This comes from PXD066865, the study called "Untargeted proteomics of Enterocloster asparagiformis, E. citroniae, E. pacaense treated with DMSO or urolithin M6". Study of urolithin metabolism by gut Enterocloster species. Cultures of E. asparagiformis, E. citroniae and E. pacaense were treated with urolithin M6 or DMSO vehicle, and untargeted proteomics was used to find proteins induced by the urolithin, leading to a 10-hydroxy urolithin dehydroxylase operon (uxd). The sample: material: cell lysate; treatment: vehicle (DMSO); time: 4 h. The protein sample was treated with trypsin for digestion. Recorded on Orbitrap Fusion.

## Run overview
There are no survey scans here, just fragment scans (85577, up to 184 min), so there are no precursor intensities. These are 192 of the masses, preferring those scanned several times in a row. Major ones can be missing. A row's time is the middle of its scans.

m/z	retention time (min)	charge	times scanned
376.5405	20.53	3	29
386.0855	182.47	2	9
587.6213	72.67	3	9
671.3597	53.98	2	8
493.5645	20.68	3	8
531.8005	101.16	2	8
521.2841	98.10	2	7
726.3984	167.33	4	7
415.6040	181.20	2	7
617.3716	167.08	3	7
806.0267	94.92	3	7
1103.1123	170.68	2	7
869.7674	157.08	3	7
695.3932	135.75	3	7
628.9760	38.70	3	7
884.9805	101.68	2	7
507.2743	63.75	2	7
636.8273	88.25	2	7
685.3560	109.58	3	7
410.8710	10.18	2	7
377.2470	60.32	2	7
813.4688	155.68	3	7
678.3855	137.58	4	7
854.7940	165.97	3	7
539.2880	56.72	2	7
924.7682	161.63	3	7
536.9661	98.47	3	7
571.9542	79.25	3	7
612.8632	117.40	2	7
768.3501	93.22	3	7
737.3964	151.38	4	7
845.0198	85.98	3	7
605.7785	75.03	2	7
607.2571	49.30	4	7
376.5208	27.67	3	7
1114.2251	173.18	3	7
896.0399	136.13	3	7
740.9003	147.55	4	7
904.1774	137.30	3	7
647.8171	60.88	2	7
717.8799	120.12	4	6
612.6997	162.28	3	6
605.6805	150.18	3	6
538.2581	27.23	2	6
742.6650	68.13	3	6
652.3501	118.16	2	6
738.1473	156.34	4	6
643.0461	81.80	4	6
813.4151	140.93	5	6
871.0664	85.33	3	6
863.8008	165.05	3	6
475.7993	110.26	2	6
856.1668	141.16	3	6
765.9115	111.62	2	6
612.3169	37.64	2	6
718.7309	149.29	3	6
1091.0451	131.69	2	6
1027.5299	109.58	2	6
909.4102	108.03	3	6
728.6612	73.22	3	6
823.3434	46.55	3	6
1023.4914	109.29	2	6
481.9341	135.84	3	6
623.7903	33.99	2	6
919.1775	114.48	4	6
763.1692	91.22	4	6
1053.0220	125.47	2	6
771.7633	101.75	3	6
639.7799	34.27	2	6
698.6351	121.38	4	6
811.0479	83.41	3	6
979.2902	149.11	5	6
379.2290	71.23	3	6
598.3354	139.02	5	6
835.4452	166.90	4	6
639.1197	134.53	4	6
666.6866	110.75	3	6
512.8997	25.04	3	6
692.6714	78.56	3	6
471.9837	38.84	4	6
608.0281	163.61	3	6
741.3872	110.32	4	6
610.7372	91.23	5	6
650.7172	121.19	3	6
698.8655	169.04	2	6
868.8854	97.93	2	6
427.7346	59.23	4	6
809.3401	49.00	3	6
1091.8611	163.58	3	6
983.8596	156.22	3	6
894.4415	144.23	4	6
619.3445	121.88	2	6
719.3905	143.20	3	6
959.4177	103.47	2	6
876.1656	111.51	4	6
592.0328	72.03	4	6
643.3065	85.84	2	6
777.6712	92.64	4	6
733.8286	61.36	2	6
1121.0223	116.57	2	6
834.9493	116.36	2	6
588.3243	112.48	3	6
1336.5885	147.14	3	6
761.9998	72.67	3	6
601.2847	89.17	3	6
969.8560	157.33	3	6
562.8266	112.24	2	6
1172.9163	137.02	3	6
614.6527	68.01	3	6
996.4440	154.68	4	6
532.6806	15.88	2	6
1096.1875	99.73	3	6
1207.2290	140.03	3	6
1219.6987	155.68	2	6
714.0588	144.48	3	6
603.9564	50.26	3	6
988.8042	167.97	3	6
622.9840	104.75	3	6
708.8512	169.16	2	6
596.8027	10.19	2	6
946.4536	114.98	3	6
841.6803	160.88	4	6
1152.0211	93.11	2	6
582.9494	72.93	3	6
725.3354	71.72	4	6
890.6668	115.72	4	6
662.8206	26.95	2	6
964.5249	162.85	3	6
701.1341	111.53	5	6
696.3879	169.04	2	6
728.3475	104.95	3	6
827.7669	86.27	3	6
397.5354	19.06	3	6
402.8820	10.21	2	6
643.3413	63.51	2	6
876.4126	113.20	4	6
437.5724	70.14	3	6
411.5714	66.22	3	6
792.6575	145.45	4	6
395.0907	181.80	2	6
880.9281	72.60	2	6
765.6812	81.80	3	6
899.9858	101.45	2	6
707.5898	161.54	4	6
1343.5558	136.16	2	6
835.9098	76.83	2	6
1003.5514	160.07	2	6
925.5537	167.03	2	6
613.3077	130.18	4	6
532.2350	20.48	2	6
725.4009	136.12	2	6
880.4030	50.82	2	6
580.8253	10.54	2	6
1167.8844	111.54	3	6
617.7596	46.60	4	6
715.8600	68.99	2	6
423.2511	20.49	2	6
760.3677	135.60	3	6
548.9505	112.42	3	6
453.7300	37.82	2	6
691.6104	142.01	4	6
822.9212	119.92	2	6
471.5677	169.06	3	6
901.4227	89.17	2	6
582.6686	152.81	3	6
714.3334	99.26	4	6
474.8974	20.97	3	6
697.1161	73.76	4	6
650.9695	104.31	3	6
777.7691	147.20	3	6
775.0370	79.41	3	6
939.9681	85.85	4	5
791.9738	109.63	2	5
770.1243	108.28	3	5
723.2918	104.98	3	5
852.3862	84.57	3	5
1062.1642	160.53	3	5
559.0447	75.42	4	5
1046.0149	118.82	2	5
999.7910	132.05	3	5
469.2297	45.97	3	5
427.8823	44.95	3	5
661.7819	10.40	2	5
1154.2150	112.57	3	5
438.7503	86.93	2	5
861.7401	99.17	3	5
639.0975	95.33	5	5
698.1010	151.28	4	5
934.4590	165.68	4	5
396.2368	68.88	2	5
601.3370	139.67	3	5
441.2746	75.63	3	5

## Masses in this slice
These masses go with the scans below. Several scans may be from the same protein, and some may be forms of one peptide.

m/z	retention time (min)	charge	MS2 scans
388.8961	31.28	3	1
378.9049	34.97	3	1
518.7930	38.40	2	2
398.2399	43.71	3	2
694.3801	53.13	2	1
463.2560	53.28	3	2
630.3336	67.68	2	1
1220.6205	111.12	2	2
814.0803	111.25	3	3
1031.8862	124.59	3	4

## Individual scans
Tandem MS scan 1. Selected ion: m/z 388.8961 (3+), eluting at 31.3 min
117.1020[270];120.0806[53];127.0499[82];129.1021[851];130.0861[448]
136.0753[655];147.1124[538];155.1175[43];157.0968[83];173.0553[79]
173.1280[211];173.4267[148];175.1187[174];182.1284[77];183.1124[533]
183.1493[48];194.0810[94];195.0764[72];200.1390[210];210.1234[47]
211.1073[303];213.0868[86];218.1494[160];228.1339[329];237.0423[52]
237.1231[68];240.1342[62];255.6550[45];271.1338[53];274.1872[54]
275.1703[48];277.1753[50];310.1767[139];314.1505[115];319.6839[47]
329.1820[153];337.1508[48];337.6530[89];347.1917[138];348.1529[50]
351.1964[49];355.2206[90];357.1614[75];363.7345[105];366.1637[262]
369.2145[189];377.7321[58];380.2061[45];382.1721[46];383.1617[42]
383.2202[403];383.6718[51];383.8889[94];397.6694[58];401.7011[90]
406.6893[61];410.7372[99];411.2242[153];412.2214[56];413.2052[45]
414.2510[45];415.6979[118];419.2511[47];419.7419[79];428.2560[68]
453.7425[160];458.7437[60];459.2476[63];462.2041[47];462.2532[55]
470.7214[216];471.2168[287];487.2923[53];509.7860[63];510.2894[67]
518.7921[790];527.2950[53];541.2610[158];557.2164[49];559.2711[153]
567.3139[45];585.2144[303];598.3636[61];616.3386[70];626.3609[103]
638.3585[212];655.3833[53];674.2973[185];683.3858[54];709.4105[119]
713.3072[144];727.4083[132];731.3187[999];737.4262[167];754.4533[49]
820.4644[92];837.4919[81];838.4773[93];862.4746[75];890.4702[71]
Fragment ions:
mz,ion
147.1124,y1
310.1767,y2
411.2242,y3
510.2894,y4
567.3139,y5
638.3585,y6
319.6839,y6^2
462.2532,y8^2
518.7921,y9^2
598.3636,b5
655.3833,b6
754.4533,b7
377.7321,b7^2
428.2560,b8^2
509.7860,b9^2
129.1021,y1-H2O
130.0861,y1-NH3
453.7425,y8-NH3^2
255.6550,b4-NH3^2
737.4262,b7-NH3
369.2145,b7-NH3^2
837.4919,b8-H2O
838.4773,b8-NH3
419.2511,b8-H2O^2
419.7419,b8-NH3^2
383.2202,prec-NH3^3
228.1339,internal AGV
329.1820,internal AGVT
136.0753,immonium Y
Peptide matches:
1. KLREAGVTYK: 0.99

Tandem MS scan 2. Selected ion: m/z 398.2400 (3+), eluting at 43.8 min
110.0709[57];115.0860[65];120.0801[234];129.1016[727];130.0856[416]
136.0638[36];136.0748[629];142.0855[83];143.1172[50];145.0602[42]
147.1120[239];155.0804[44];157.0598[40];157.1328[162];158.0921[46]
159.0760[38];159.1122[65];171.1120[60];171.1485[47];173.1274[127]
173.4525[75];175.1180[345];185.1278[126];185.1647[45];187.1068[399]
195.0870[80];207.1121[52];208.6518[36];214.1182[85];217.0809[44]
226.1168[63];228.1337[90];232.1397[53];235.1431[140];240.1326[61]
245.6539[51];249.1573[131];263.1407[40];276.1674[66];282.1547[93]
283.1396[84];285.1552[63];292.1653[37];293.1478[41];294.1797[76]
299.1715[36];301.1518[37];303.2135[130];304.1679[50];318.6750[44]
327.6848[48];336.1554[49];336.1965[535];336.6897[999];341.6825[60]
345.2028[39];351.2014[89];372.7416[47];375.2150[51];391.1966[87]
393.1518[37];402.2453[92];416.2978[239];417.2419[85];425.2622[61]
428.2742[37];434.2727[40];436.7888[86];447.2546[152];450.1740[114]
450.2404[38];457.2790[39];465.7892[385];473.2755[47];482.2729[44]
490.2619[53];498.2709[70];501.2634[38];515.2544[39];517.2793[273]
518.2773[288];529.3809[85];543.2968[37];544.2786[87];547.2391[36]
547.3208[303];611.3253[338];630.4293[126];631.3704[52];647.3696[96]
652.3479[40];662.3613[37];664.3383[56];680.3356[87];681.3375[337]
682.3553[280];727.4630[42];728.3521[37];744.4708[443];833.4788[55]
Fragment ions:
mz,ion
175.1180,y1
303.2135,y2
416.2978,y3
208.6518,y3^2
529.3809,y4
630.4293,y5
744.4708,y6
372.7416,y6^2
465.7892,y7^2
547.3208,y8^2
263.1407,b2
158.0921,y1-NH3
457.2790,y7-NH3^2
235.1431,a2
136.0748,immonium Y
Peptide matches:
1. VYK[Carboxymethyl]NTLIKR: 0.75
2. something else: 0.25

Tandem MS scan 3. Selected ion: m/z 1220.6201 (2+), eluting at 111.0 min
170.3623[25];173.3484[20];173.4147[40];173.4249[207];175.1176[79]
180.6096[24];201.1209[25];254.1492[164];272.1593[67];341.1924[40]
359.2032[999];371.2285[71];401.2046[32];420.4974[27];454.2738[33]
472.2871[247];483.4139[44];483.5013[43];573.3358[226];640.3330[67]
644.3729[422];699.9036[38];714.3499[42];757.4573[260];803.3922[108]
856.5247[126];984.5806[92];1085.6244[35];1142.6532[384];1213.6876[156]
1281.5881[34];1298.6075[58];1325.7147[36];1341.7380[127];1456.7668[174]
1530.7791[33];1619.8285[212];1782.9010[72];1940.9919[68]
Fragment ions:
mz,ion
175.1176,y1
359.2032,y3
472.2871,y4
573.3358,y5
644.3729,y6
757.4573,y7
856.5247,y8
984.5806,y9
1085.6244,y10
1142.6532,y11
1213.6876,y12
1341.7380,y13
1456.7668,y14
1619.8285,y15
1782.9010,y16
1940.9919,y18
272.1593,b3
371.2285,b4
341.1924,y3-H2O
454.2738,y4-H2O
254.1492,b3-H2O
640.3330,b7-H2O
803.3922,b8-H2O
201.1209,internal SI
Peptide matches:
1. ASIVEGTYYDQAGTQVIATIPSR: 0.99

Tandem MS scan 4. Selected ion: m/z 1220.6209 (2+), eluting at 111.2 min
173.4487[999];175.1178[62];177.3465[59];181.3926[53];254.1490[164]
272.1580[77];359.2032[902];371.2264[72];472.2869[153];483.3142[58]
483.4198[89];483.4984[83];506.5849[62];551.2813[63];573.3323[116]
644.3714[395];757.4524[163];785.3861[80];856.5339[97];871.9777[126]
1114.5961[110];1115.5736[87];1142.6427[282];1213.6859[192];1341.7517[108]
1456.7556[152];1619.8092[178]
The same precursor as scan 3 and at about the same time. The peaks in common include that scan's y6, y7, y8, y11, y12, y13, y14 and y15.
Fragment ions:
mz,ion
175.1178,y1
359.2032,y3
472.2869,y4
573.3323,y5
644.3714,y6
757.4524,y7
856.5339,y8
1142.6427,y11
1213.6859,y12
1341.7517,y13
1456.7556,y14
1619.8092,y15
272.1580,b3
371.2264,b4
254.1490,b3-H2O
Peptide matches:
1. ASIVEGTYYDQAGTQVIATIPSR: 0.99

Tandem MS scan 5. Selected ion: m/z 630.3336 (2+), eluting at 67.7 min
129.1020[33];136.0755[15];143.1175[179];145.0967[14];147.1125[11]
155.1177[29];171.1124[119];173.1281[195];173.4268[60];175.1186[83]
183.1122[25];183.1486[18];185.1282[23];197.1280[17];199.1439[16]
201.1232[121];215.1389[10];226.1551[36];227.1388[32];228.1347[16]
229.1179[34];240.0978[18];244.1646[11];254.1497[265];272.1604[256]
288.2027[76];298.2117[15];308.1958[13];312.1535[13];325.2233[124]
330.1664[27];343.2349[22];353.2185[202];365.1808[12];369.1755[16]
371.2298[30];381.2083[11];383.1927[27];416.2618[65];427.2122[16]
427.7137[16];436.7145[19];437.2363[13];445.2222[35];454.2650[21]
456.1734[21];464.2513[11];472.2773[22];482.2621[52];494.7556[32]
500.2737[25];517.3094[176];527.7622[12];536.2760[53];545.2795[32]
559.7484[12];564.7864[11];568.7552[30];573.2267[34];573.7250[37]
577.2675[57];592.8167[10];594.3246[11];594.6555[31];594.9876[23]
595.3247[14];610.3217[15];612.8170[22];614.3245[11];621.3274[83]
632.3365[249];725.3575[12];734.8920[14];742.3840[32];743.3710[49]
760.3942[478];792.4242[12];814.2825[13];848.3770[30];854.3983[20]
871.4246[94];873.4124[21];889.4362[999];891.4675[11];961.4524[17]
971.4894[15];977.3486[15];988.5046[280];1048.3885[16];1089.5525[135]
Fragment ions:
mz,ion
175.1186,y1
288.2027,y2
416.2618,y3
517.3094,y4
632.3365,y5
760.3942,y6
889.4362,y7
445.2222,y7^2
988.5046,y8
494.7556,y8^2
1089.5525,y9
545.2795,y9^2
171.1124,b2
272.1604,b3
371.2298,b4
500.2737,b5
614.3245,y5-H2O
742.3840,y6-H2O
871.4246,y7-H2O
536.2760,y9-H2O^2
592.8167,y10-H2O^2
254.1497,b3-H2O
353.2185,b4-H2O
482.2621,b5-H2O
610.3217,b6-H2O
143.1175,a2
244.1646,a3
343.2349,a4
472.2773,a5
621.3274,prec-H2O^2
173.1281,internal TV-CO
183.1122,internal TV-H2O
197.1280,internal LT-H2O
201.1232,internal TV
215.1389,internal LT
229.1179,internal VE
312.1535,internal TVE-H2O
330.1664,internal TVE
Peptide matches:
1. GLTVEQDTQLR: 0.99

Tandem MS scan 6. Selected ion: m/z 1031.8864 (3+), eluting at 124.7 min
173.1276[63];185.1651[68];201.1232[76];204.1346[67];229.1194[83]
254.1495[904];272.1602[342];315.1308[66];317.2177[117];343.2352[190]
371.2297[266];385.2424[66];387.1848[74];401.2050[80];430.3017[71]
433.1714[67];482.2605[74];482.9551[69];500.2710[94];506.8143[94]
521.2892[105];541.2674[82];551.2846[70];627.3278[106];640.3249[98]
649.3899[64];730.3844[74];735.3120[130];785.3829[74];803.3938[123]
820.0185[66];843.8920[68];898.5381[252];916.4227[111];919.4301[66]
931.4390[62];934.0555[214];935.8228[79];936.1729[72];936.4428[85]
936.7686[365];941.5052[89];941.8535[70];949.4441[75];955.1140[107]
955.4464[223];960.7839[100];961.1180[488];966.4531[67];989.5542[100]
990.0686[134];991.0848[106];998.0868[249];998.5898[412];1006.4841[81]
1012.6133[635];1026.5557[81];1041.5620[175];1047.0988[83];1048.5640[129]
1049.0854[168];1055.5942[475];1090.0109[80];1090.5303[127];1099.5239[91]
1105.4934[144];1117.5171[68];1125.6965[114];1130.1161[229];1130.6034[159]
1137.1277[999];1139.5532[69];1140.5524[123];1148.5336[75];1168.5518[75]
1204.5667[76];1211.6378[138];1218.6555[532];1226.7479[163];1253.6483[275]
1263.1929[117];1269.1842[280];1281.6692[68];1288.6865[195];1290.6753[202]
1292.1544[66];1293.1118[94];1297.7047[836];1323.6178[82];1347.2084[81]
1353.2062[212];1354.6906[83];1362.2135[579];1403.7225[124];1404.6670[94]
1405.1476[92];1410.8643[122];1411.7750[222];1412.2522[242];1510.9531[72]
Against scan 4, this peptide measures about 653.41 Da heavier. Shared peaks include that scan's b3 and b4. Moved by the same mass: that scan's y3 to 1012.6133 (y9 here), y4 to 1125.6965 (y10 here), y5 to 1226.7479 (y11 here), y7 to 1410.8643 (y13 here).
Fragment ions:
mz,ion
204.1346,y2
317.2177,y3
430.3017,y4
1012.6133,y9
506.8143,y9^2
1125.6965,y10
1226.7479,y11
649.3899,y12^2
1410.8643,y13
898.5381,y17^2
934.0555,y18^2
998.0868,y19^2
1055.5942,y20^2
1137.1277,y21^2
1218.6555,y22^2
1269.1842,y23^2
1297.7047,y24^2
1362.2135,y25^2
941.5052,y26^3
272.1602,b3
371.2297,b4
500.2710,b5
1288.6865,y24-H2O^2
1353.2062,y25-H2O^2
254.1495,b3-H2O
482.2605,b5-H2O
640.3249,b7-H2O
803.3938,b8-H2O
966.4531,b9-H2O
343.2352,a4
173.1276,internal SI-CO
201.1232,internal SI
229.1194,internal VE
315.1308,internal DQA
385.2424,internal VIAT
387.1848,internal VEGT
998.5898,y19^2 13C
Peptide matches:
1. ASIVEGTYYDQAGTQVIATIPSREILLGK: 0.99

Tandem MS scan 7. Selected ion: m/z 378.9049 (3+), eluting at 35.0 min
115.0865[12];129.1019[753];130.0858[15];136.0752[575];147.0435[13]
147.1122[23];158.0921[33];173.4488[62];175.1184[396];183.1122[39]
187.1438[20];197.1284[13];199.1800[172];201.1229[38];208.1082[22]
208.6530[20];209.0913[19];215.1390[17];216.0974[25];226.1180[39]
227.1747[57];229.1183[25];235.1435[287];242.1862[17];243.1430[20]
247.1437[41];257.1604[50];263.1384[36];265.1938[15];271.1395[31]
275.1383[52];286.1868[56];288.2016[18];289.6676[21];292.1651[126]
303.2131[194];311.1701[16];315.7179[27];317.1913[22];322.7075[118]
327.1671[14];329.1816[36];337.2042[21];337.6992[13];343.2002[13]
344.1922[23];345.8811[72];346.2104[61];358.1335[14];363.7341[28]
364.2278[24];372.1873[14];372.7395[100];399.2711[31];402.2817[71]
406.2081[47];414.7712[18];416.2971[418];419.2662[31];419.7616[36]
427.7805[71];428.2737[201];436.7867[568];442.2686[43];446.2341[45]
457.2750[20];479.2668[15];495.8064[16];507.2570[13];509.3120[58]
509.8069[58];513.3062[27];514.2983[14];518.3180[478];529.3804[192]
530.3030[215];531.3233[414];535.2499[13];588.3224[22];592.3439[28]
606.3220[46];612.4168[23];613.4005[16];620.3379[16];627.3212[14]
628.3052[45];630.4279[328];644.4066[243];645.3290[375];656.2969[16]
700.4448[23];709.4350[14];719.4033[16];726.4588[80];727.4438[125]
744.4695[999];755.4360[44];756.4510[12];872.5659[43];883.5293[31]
Fragment ions:
mz,ion
175.1184,y1
303.2131,y2
416.2971,y3
208.6530,y3^2
529.3804,y4
265.1938,y4^2
630.4279,y5
315.7179,y5^2
744.4695,y6
372.7395,y6^2
872.5659,y7
436.7867,y7^2
518.3180,y8^2
345.8811,y8^3
263.1384,b2
606.3220,b5
719.4033,b6
158.0921,y1-NH3
286.1868,y2-NH3
399.2711,y3-NH3
612.4168,y5-H2O
613.4005,y5-NH3
726.4588,y6-H2O
727.4438,y6-NH3
363.7341,y6-H2O^2
364.2278,y6-NH3^2
427.7805,y7-H2O^2
428.2737,y7-NH3^2
509.3120,y8-H2O^2
509.8069,y8-NH3^2
235.1435,a2
187.1438,internal TL-CO
197.1284,internal TL-H2O
199.1800,internal LI-CO
215.1390,internal TL
216.0974,internal NT
227.1747,internal LI
242.1862,internal IK
243.1430,internal KN
292.1651,internal YK
311.1701,internal NTL-H2O
329.1816,internal NTL
344.1922,internal KNT
406.2081,internal YKN
457.2750,internal KNTL
507.2570,internal YKNT
136.0752,immonium Y
Peptide matches:
1. VYKNTLIKR: 0.99

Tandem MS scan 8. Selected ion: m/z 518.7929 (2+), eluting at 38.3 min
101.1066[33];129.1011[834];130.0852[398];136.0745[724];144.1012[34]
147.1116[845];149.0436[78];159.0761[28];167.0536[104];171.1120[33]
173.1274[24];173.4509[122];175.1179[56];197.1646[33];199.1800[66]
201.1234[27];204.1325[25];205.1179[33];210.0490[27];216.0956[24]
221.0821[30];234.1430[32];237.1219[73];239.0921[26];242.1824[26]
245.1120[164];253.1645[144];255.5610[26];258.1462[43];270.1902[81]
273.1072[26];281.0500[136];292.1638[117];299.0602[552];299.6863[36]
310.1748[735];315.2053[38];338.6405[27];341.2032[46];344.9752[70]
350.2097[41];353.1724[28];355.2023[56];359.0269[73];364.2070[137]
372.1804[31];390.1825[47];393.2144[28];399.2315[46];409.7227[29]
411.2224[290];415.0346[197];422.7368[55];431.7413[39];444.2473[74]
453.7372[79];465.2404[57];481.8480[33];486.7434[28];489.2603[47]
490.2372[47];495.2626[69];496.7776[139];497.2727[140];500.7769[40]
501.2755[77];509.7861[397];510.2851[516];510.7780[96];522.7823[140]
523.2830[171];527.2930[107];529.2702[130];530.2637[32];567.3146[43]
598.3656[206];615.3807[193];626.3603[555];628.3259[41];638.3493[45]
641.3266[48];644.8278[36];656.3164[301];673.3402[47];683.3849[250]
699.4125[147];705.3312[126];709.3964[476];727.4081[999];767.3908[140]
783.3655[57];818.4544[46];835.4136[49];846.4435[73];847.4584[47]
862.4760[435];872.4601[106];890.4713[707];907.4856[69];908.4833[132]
Compared with scan 1, this peptide measures about 128.10 Da lighter. The peaks in common include that scan's y1, y2, y3, y4, y5 and y6. Shifted by that mass, divided by the ion's charge: scan 1's b6 to 527.2930 (b5 here), b7 to 626.3603 (b6 here), b8^2 to 364.2070 (b7^2 here).
Fragment ions:
mz,ion
147.1116,y1
310.1748,y2
411.2224,y3
510.2851,y4
567.3146,y5
638.3493,y6
767.3908,y7
270.1902,b2
399.2315,b3
527.2930,b5
626.3603,b6
727.4081,b7
364.2070,b7^2
890.4713,b8
129.1011,y1-H2O
130.0852,y1-NH3
292.1638,y2-H2O
393.2144,y3-H2O
453.7372,y8-NH3^2
253.1645,b2-NH3
709.3964,b7-H2O
355.2023,b7-H2O^2
872.4601,b8-H2O
598.3656,a6
699.4125,a7
862.4760,a8
509.7861,prec-H2O^2
173.1274,internal VT-CO
201.1234,internal VT
258.1462,internal GVT
101.1066,immonium K
136.0745,immonium Y
Peptide matches:
1. LREAGVTYK: 0.99

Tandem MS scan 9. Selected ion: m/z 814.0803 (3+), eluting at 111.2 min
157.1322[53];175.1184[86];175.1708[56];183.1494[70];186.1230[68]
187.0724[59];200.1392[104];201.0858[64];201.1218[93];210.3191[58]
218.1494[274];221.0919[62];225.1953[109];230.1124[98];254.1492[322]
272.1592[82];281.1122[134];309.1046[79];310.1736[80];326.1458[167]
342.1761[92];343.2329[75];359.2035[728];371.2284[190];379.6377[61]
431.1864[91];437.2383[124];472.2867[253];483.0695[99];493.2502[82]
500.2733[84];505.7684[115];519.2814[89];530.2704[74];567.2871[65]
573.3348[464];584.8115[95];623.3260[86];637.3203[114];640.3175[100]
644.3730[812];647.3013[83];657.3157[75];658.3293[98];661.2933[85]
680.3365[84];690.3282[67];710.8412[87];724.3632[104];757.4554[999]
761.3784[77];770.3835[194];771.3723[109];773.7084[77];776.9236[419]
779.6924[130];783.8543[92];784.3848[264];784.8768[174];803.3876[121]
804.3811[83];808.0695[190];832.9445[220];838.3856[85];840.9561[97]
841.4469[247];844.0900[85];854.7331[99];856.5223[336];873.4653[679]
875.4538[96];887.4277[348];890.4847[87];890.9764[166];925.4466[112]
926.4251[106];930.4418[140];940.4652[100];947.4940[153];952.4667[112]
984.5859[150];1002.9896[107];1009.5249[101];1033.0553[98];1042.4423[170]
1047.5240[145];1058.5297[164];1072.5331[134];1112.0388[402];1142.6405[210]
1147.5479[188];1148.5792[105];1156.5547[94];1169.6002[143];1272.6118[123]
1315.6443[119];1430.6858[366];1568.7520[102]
Same neutral mass as scan 3, at another charge and at about the same time. Recurring here: that scan's y3, y4, y5, y6, y7, y8, y9 and y11.
Fragment ions:
mz,ion
175.1184,y1
359.2035,y3
472.2867,y4
573.3348,y5
644.3730,y6
757.4554,y7
856.5223,y8
984.5859,y9
1142.6405,y11
272.1592,b3
371.2284,b4
500.2733,b5
342.1761,y3-NH3
254.1492,b3-H2O
803.3876,b8-H2O
343.2329,a4
808.0695,prec-H2O^3
230.1124,internal AGT
Peptide matches:
1. ASIVEGTYYDQAGTQVIATIPSR: 0.99

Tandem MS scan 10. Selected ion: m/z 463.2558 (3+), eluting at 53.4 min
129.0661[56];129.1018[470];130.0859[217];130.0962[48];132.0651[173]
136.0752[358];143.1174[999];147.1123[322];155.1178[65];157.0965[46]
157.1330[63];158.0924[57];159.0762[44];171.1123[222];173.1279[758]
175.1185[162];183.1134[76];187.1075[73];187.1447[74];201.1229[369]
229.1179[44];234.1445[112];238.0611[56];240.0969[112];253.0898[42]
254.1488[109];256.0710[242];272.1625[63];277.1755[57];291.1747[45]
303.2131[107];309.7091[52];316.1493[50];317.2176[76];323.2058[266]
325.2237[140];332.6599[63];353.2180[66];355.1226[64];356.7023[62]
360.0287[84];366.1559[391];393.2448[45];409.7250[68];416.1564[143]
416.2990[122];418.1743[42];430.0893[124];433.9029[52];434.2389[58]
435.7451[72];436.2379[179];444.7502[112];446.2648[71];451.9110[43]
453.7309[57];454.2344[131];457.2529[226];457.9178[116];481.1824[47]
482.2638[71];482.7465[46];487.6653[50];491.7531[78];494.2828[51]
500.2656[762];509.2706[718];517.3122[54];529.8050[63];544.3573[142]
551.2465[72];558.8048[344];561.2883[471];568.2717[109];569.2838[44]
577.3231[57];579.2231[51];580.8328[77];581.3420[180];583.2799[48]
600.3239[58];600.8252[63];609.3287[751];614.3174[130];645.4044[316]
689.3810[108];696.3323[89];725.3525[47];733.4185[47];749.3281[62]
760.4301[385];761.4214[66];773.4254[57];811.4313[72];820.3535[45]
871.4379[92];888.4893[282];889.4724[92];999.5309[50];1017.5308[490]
Relative to scan 5, the neutral mass is about 128.09 Da heavier. Recurring here: scan 5's b2, b3 and b5. Moved by the same mass: scan 5's y1 to 303.2131 (y2 here), y2 to 416.2990 (y3 here), y3 to 544.3573 (y4 here), y4 to 645.4044 (y5 here), y5 to 760.4301 (y6 here).
Fragment ions:
mz,ion
147.1123,y1
303.2131,y2
416.2990,y3
544.3573,y4
645.4044,y5
323.2058,y5^2
760.4301,y6
888.4893,y7
444.7502,y7^2
1017.5308,y8
509.2706,y8^2
558.8048,y9^2
609.3287,y10^2
171.1123,b2
272.1625,b3
500.2656,b5
129.1018,y1-H2O
130.0859,y1-NH3
435.7451,y7-H2O^2
436.2379,y7-NH3^2
999.5309,y8-H2O
600.3239,y10-H2O^2
254.1488,b3-H2O
353.2180,b4-H2O
482.2638,b5-H2O
725.3525,b7-H2O
143.1174,a2
457.2529,prec-H2O^3
173.1279,internal TV-CO
183.1134,internal TV-H2O
201.1229,internal TV
229.1179,internal VE
600.8252,y10-H2O^2 13C
Peptide matches:
1. GLTVEQDTQLRK: 0.99

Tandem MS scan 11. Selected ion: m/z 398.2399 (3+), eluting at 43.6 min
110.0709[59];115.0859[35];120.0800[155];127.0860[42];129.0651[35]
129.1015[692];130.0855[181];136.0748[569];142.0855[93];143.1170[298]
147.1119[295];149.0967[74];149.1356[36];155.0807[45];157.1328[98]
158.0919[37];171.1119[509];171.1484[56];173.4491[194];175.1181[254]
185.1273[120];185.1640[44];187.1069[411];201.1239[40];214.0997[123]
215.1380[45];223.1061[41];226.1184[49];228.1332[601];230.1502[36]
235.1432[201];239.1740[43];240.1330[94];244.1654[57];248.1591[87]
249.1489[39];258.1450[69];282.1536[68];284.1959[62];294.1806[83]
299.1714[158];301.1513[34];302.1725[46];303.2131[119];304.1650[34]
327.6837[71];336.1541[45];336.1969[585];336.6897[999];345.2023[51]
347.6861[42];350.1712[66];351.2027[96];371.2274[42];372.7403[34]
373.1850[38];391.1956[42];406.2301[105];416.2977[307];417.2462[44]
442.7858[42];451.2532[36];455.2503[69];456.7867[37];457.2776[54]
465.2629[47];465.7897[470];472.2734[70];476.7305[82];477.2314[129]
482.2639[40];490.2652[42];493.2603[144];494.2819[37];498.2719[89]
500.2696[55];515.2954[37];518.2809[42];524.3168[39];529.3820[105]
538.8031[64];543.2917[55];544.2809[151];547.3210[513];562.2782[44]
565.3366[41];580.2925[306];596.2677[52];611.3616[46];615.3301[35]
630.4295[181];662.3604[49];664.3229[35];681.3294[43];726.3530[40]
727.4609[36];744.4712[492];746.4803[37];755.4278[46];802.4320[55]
Relative to scan 7, the neutral mass is about 58.01 Da heavier. The peaks in common include scan 7's y1, y2, y3, y4, y5, y6 and y6^2. Moved by the same mass, divided by the ion's charge: scan 7's b5 to 664.3229, y7^2 to 465.7897, y8^2 to 547.3210.
Fragment ions:
mz,ion
175.1181,y1
303.2131,y2
416.2977,y3
529.3820,y4
630.4295,y5
744.4712,y6
372.7403,y6^2
465.7897,y7^2
547.3210,y8^2
664.3229,b5
158.0919,y1-NH3
456.7867,y7-H2O^2
457.2776,y7-NH3^2
538.8031,y8-NH3^2
235.1432,a2
136.0748,immonium Y
Peptide matches:
1. VYK[Carboxymethyl]NTLIKR: 0.75
2. something else: 0.25

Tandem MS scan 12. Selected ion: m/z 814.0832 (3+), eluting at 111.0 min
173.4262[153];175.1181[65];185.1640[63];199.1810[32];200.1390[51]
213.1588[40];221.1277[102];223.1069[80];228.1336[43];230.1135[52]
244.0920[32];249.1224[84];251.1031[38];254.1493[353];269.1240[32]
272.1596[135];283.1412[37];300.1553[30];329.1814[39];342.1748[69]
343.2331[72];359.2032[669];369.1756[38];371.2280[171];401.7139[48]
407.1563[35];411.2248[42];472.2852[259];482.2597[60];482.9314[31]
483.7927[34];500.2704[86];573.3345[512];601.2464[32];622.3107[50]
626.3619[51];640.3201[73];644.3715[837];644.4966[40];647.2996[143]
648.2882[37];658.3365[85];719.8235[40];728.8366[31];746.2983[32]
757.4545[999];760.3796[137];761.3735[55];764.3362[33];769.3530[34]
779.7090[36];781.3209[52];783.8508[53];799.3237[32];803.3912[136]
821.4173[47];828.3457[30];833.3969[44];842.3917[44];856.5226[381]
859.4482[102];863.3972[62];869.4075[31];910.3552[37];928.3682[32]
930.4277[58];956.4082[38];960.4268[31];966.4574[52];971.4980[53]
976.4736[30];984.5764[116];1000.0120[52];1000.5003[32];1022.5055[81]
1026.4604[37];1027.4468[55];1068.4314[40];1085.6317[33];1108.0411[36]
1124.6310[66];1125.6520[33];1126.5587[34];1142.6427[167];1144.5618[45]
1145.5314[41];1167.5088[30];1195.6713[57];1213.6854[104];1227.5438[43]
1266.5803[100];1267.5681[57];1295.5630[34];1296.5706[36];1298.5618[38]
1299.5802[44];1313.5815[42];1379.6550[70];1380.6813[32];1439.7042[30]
Same neutral mass as scan 4, in a different charge state and at about the same time. Shared peaks include that scan's y3, y4, y5, y6, y7, y8, y11 and y12.
Fragment ions:
mz,ion
175.1181,y1
359.2032,y3
472.2852,y4
573.3345,y5
644.3715,y6
757.4545,y7
856.5226,y8
984.5764,y9
1085.6317,y10
1142.6427,y11
1213.6854,y12
272.1596,b3
371.2280,b4
500.2704,b5
658.3365,b7
1227.5438,b11
342.1748,y3-NH3
228.1336,y4-NH3^2
626.3619,y6-H2O
483.7927,y9-H2O^2
1124.6310,y11-H2O
1195.6713,y12-H2O
254.1493,b3-H2O
482.2597,b5-H2O
803.3912,b8-H2O
966.4574,b9-H2O
343.2331,a4
185.1640,internal IV-CO
213.1588,internal IV
230.1135,internal TQ
244.0920,internal DQ
329.1814,internal TQV
407.1563,internal YDQ
Peptide matches:
1. ASIVEGTYYDQAGTQVIATIPSR: 0.99

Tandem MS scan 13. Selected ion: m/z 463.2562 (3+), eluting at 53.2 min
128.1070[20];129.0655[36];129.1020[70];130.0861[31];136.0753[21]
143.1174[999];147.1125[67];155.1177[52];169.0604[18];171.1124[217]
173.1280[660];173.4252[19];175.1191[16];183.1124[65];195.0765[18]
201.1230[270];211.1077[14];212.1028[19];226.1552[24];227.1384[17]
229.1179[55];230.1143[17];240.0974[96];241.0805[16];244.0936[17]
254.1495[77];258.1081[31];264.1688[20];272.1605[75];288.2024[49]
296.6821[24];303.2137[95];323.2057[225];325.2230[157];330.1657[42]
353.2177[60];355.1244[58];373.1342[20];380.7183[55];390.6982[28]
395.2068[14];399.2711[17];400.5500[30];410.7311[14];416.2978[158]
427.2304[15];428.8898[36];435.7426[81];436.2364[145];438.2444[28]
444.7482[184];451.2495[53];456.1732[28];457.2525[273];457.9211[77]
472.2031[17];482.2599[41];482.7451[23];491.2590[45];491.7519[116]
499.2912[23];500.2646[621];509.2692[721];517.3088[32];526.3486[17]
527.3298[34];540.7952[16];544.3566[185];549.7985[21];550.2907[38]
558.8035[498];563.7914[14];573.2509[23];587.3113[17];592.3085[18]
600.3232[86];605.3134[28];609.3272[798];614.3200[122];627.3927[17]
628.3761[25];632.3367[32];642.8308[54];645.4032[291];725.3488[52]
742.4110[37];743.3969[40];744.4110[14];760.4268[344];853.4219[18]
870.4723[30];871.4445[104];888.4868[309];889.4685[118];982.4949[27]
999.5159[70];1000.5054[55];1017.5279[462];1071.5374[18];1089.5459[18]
Same precursor as scan 10 and at about the same time. Recurring here: scan 10's y5^2, y6, y7, y7^2, y8, y8^2, y9^2 and y10^2.
Fragment ions:
mz,ion
147.1125,y1
303.2137,y2
416.2978,y3
544.3566,y4
645.4032,y5
323.2057,y5^2
760.4268,y6
380.7183,y6^2
888.4868,y7
444.7482,y7^2
1017.5279,y8
509.2692,y8^2
558.8035,y9^2
609.3272,y10^2
171.1124,b2
272.1605,b3
129.1020,y1-H2O
130.0861,y1-NH3
399.2711,y3-NH3
526.3486,y4-H2O
527.3298,y4-NH3
264.1688,y4-NH3^2
627.3927,y5-H2O
628.3761,y5-NH3
743.3969,y6-NH3
870.4723,y7-H2O
435.7426,y7-H2O^2
436.2364,y7-NH3^2
999.5159,y8-H2O
1000.5054,y8-NH3
549.7985,y9-H2O^2
550.2907,y9-NH3^2
600.3232,y10-H2O^2
254.1495,b3-H2O
353.2177,b4-H2O
482.2599,b5-H2O
725.3488,b7-H2O
143.1174,a2
457.2525,prec-H2O^3
173.1280,internal TV-CO
183.1124,internal TV-H2O
201.1230,internal TV
211.1077,internal VE-H2O
212.1028,internal TQ-H2O
229.1179,internal VE
230.1143,internal TQ
240.0974,internal EQ-H2O
244.0936,internal QD
258.1081,internal EQ
330.1657,internal TVE
355.1244,internal EQD-H2O
373.1342,internal EQD
472.2031,internal VEQD
Peptide matches:
1. GLTVEQDTQLRK: 0.99

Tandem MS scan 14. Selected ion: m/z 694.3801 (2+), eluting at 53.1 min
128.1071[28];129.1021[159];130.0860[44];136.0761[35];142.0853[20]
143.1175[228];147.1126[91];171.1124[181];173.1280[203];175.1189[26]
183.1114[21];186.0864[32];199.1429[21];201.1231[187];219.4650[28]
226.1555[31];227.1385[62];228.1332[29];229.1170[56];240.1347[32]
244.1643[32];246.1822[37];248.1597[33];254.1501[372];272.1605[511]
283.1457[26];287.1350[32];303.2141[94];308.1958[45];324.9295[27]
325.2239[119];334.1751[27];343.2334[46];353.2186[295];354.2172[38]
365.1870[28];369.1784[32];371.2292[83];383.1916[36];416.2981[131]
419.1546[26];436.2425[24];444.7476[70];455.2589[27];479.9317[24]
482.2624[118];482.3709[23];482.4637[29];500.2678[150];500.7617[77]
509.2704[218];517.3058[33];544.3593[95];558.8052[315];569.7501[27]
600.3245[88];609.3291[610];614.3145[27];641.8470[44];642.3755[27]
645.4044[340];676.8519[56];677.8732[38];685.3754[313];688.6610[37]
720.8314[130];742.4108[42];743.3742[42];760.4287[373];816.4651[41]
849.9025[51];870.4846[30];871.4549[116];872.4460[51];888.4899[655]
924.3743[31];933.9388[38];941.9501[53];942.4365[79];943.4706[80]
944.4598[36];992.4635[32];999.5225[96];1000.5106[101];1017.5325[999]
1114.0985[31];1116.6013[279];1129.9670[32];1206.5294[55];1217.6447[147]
The same neutral mass as scan 10, at another charge and at about the same time. The peaks in common include scan 10's y5, y6, y7, y7^2, y8, y8^2, y9^2 and y10^2.
Fragment ions:
mz,ion
147.1126,y1
303.2141,y2
416.2981,y3
544.3593,y4
645.4044,y5
760.4287,y6
888.4899,y7
444.7476,y7^2
1017.5325,y8
509.2704,y8^2
1116.6013,y9
558.8052,y9^2
1217.6447,y10
609.3291,y10^2
171.1124,b2
272.1605,b3
371.2292,b4
500.2678,b5
129.1021,y1-H2O
130.0860,y1-NH3
870.4846,y7-H2O
871.4549,y7-NH3
999.5225,y8-H2O
1000.5106,y8-NH3
500.7617,y8-NH3^2
600.3245,y10-H2O^2
254.1501,b3-H2O
353.2186,b4-H2O
482.2624,b5-H2O
143.1175,a2
244.1643,a3
343.2334,a4
685.3754,prec-H2O^2
173.1280,internal TV-CO
183.1114,internal TV-H2O
201.1231,internal TV
229.1170,internal VE
Peptide matches:
1. GLTVEQDTQLRK: 0.99

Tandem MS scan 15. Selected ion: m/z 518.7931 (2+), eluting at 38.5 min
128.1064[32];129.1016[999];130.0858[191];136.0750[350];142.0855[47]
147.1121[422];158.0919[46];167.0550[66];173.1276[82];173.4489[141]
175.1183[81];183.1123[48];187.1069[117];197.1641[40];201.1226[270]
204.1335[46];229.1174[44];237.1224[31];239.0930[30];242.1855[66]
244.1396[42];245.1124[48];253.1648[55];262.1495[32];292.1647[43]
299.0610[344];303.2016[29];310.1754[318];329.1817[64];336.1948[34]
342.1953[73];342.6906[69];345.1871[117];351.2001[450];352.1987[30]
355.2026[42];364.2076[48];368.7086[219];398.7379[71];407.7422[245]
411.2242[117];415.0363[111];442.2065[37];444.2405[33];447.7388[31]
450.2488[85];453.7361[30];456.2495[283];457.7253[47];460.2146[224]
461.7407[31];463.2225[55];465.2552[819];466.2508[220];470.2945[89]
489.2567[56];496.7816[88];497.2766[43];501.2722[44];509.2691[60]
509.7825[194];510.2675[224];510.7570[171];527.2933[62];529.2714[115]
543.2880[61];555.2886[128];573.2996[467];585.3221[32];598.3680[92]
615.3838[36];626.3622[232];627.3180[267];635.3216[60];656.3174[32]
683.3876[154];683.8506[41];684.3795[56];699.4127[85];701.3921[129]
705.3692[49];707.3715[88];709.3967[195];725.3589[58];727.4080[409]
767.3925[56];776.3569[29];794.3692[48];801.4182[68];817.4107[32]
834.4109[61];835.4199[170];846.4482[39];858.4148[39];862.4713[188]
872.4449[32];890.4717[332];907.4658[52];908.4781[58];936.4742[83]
Same precursor as scan 8 and at about the same time. The peaks in common include that scan's b6, b7, b7^2, b8, y1, y2, y3 and y7.
Fragment ions:
mz,ion
147.1121,y1
310.1754,y2
411.2242,y3
767.3925,y7
527.2933,b5
626.3622,b6
727.4080,b7
364.2076,b7^2
890.4717,b8
129.1016,y1-H2O
130.0858,y1-NH3
292.1647,y2-H2O
453.7361,y8-NH3^2
253.1648,b2-NH3
510.2675,b5-NH3
709.3967,b7-H2O
355.2026,b7-H2O^2
598.3680,a6
699.4127,a7
862.4713,a8
509.7825,prec-H2O^2
329.1817,internal AGVT
136.0750,immonium Y
Peptide matches:
1. LREAGVTYK: 0.98

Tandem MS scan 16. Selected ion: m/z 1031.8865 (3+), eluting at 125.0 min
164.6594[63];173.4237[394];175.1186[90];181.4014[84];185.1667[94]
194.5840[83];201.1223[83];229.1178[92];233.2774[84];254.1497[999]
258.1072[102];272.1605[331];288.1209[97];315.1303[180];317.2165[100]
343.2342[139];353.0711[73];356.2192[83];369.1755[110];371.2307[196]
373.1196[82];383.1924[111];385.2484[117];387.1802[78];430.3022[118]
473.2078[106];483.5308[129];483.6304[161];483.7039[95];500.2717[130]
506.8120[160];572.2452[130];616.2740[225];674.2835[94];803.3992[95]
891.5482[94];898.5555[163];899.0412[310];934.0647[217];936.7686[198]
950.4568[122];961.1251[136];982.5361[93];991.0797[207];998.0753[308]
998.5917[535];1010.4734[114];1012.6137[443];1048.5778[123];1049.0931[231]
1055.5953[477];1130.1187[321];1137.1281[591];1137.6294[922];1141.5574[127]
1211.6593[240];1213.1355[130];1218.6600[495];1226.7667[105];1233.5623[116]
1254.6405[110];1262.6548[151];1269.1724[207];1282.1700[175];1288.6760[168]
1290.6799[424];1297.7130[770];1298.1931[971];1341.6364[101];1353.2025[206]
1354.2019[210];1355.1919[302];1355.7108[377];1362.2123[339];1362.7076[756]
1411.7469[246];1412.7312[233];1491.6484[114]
Same precursor as scan 6 and at about the same time. The peaks in common include that scan's y18^2, y19^2, y20^2, y21^2, y22^2, y23^2, y24^2 and y25^2.
Fragment ions:
mz,ion
317.2165,y3
430.3022,y4
1012.6137,y9
506.8120,y9^2
934.0647,y18^2
998.0753,y19^2
1055.5953,y20^2
1137.1281,y21^2
1218.6600,y22^2
1269.1724,y23^2
1297.7130,y24^2
1362.2123,y25^2
1411.7469,y26^2
272.1605,b3
371.2307,b4
500.2717,b5
1288.6760,y24-H2O^2
1353.2025,y25-H2O^2
254.1497,b3-H2O
803.3992,b8-H2O
343.2342,a4
288.1209,internal EGT
315.1303,internal DQA
356.2192,internal EIL
1137.6294,y21^2 13C
1362.7076,y25^2 13C
Peptide matches:
1. ASIVEGTYYDQAGTQVIATIPSREILLGK: 0.90

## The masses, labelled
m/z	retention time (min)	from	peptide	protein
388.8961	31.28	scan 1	KLREAGVTYK	rplJ
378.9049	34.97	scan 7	VYKNTLIKR	a variant or close relative of rplJ
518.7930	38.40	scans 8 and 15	LREAGVTYK	rplJ
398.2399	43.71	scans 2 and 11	VYK[Carboxymethyl]NTLIKR (uncertain)	a variant or close relative of rplJ, if the peptide is right
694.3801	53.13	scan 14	GLTVEQDTQLRK	rplJ
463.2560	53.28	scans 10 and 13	GLTVEQDTQLRK	rplJ
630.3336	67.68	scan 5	GLTVEQDTQLR	rplJ
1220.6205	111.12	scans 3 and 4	ASIVEGTYYDQAGTQVIATIPSR	a variant or close relative of rplJ
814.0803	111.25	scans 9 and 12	ASIVEGTYYDQAGTQVIATIPSR	a variant or close relative of rplJ
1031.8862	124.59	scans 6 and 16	ASIVEGTYYDQAGTQVIATIPSREILLGK	a variant or close relative of rplJ

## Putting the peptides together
- Scans 1, 3, 4, 5, 6, 7, 8, 9, 10, 12, 13, 14, 15 and 16: 7 peptides of Large ribosomal subunit protein uL10 (rplJ, A0A3E2V0V7, Enterocloster citroniae) or of its close relatives. Scans 2 and 11 may belong here too.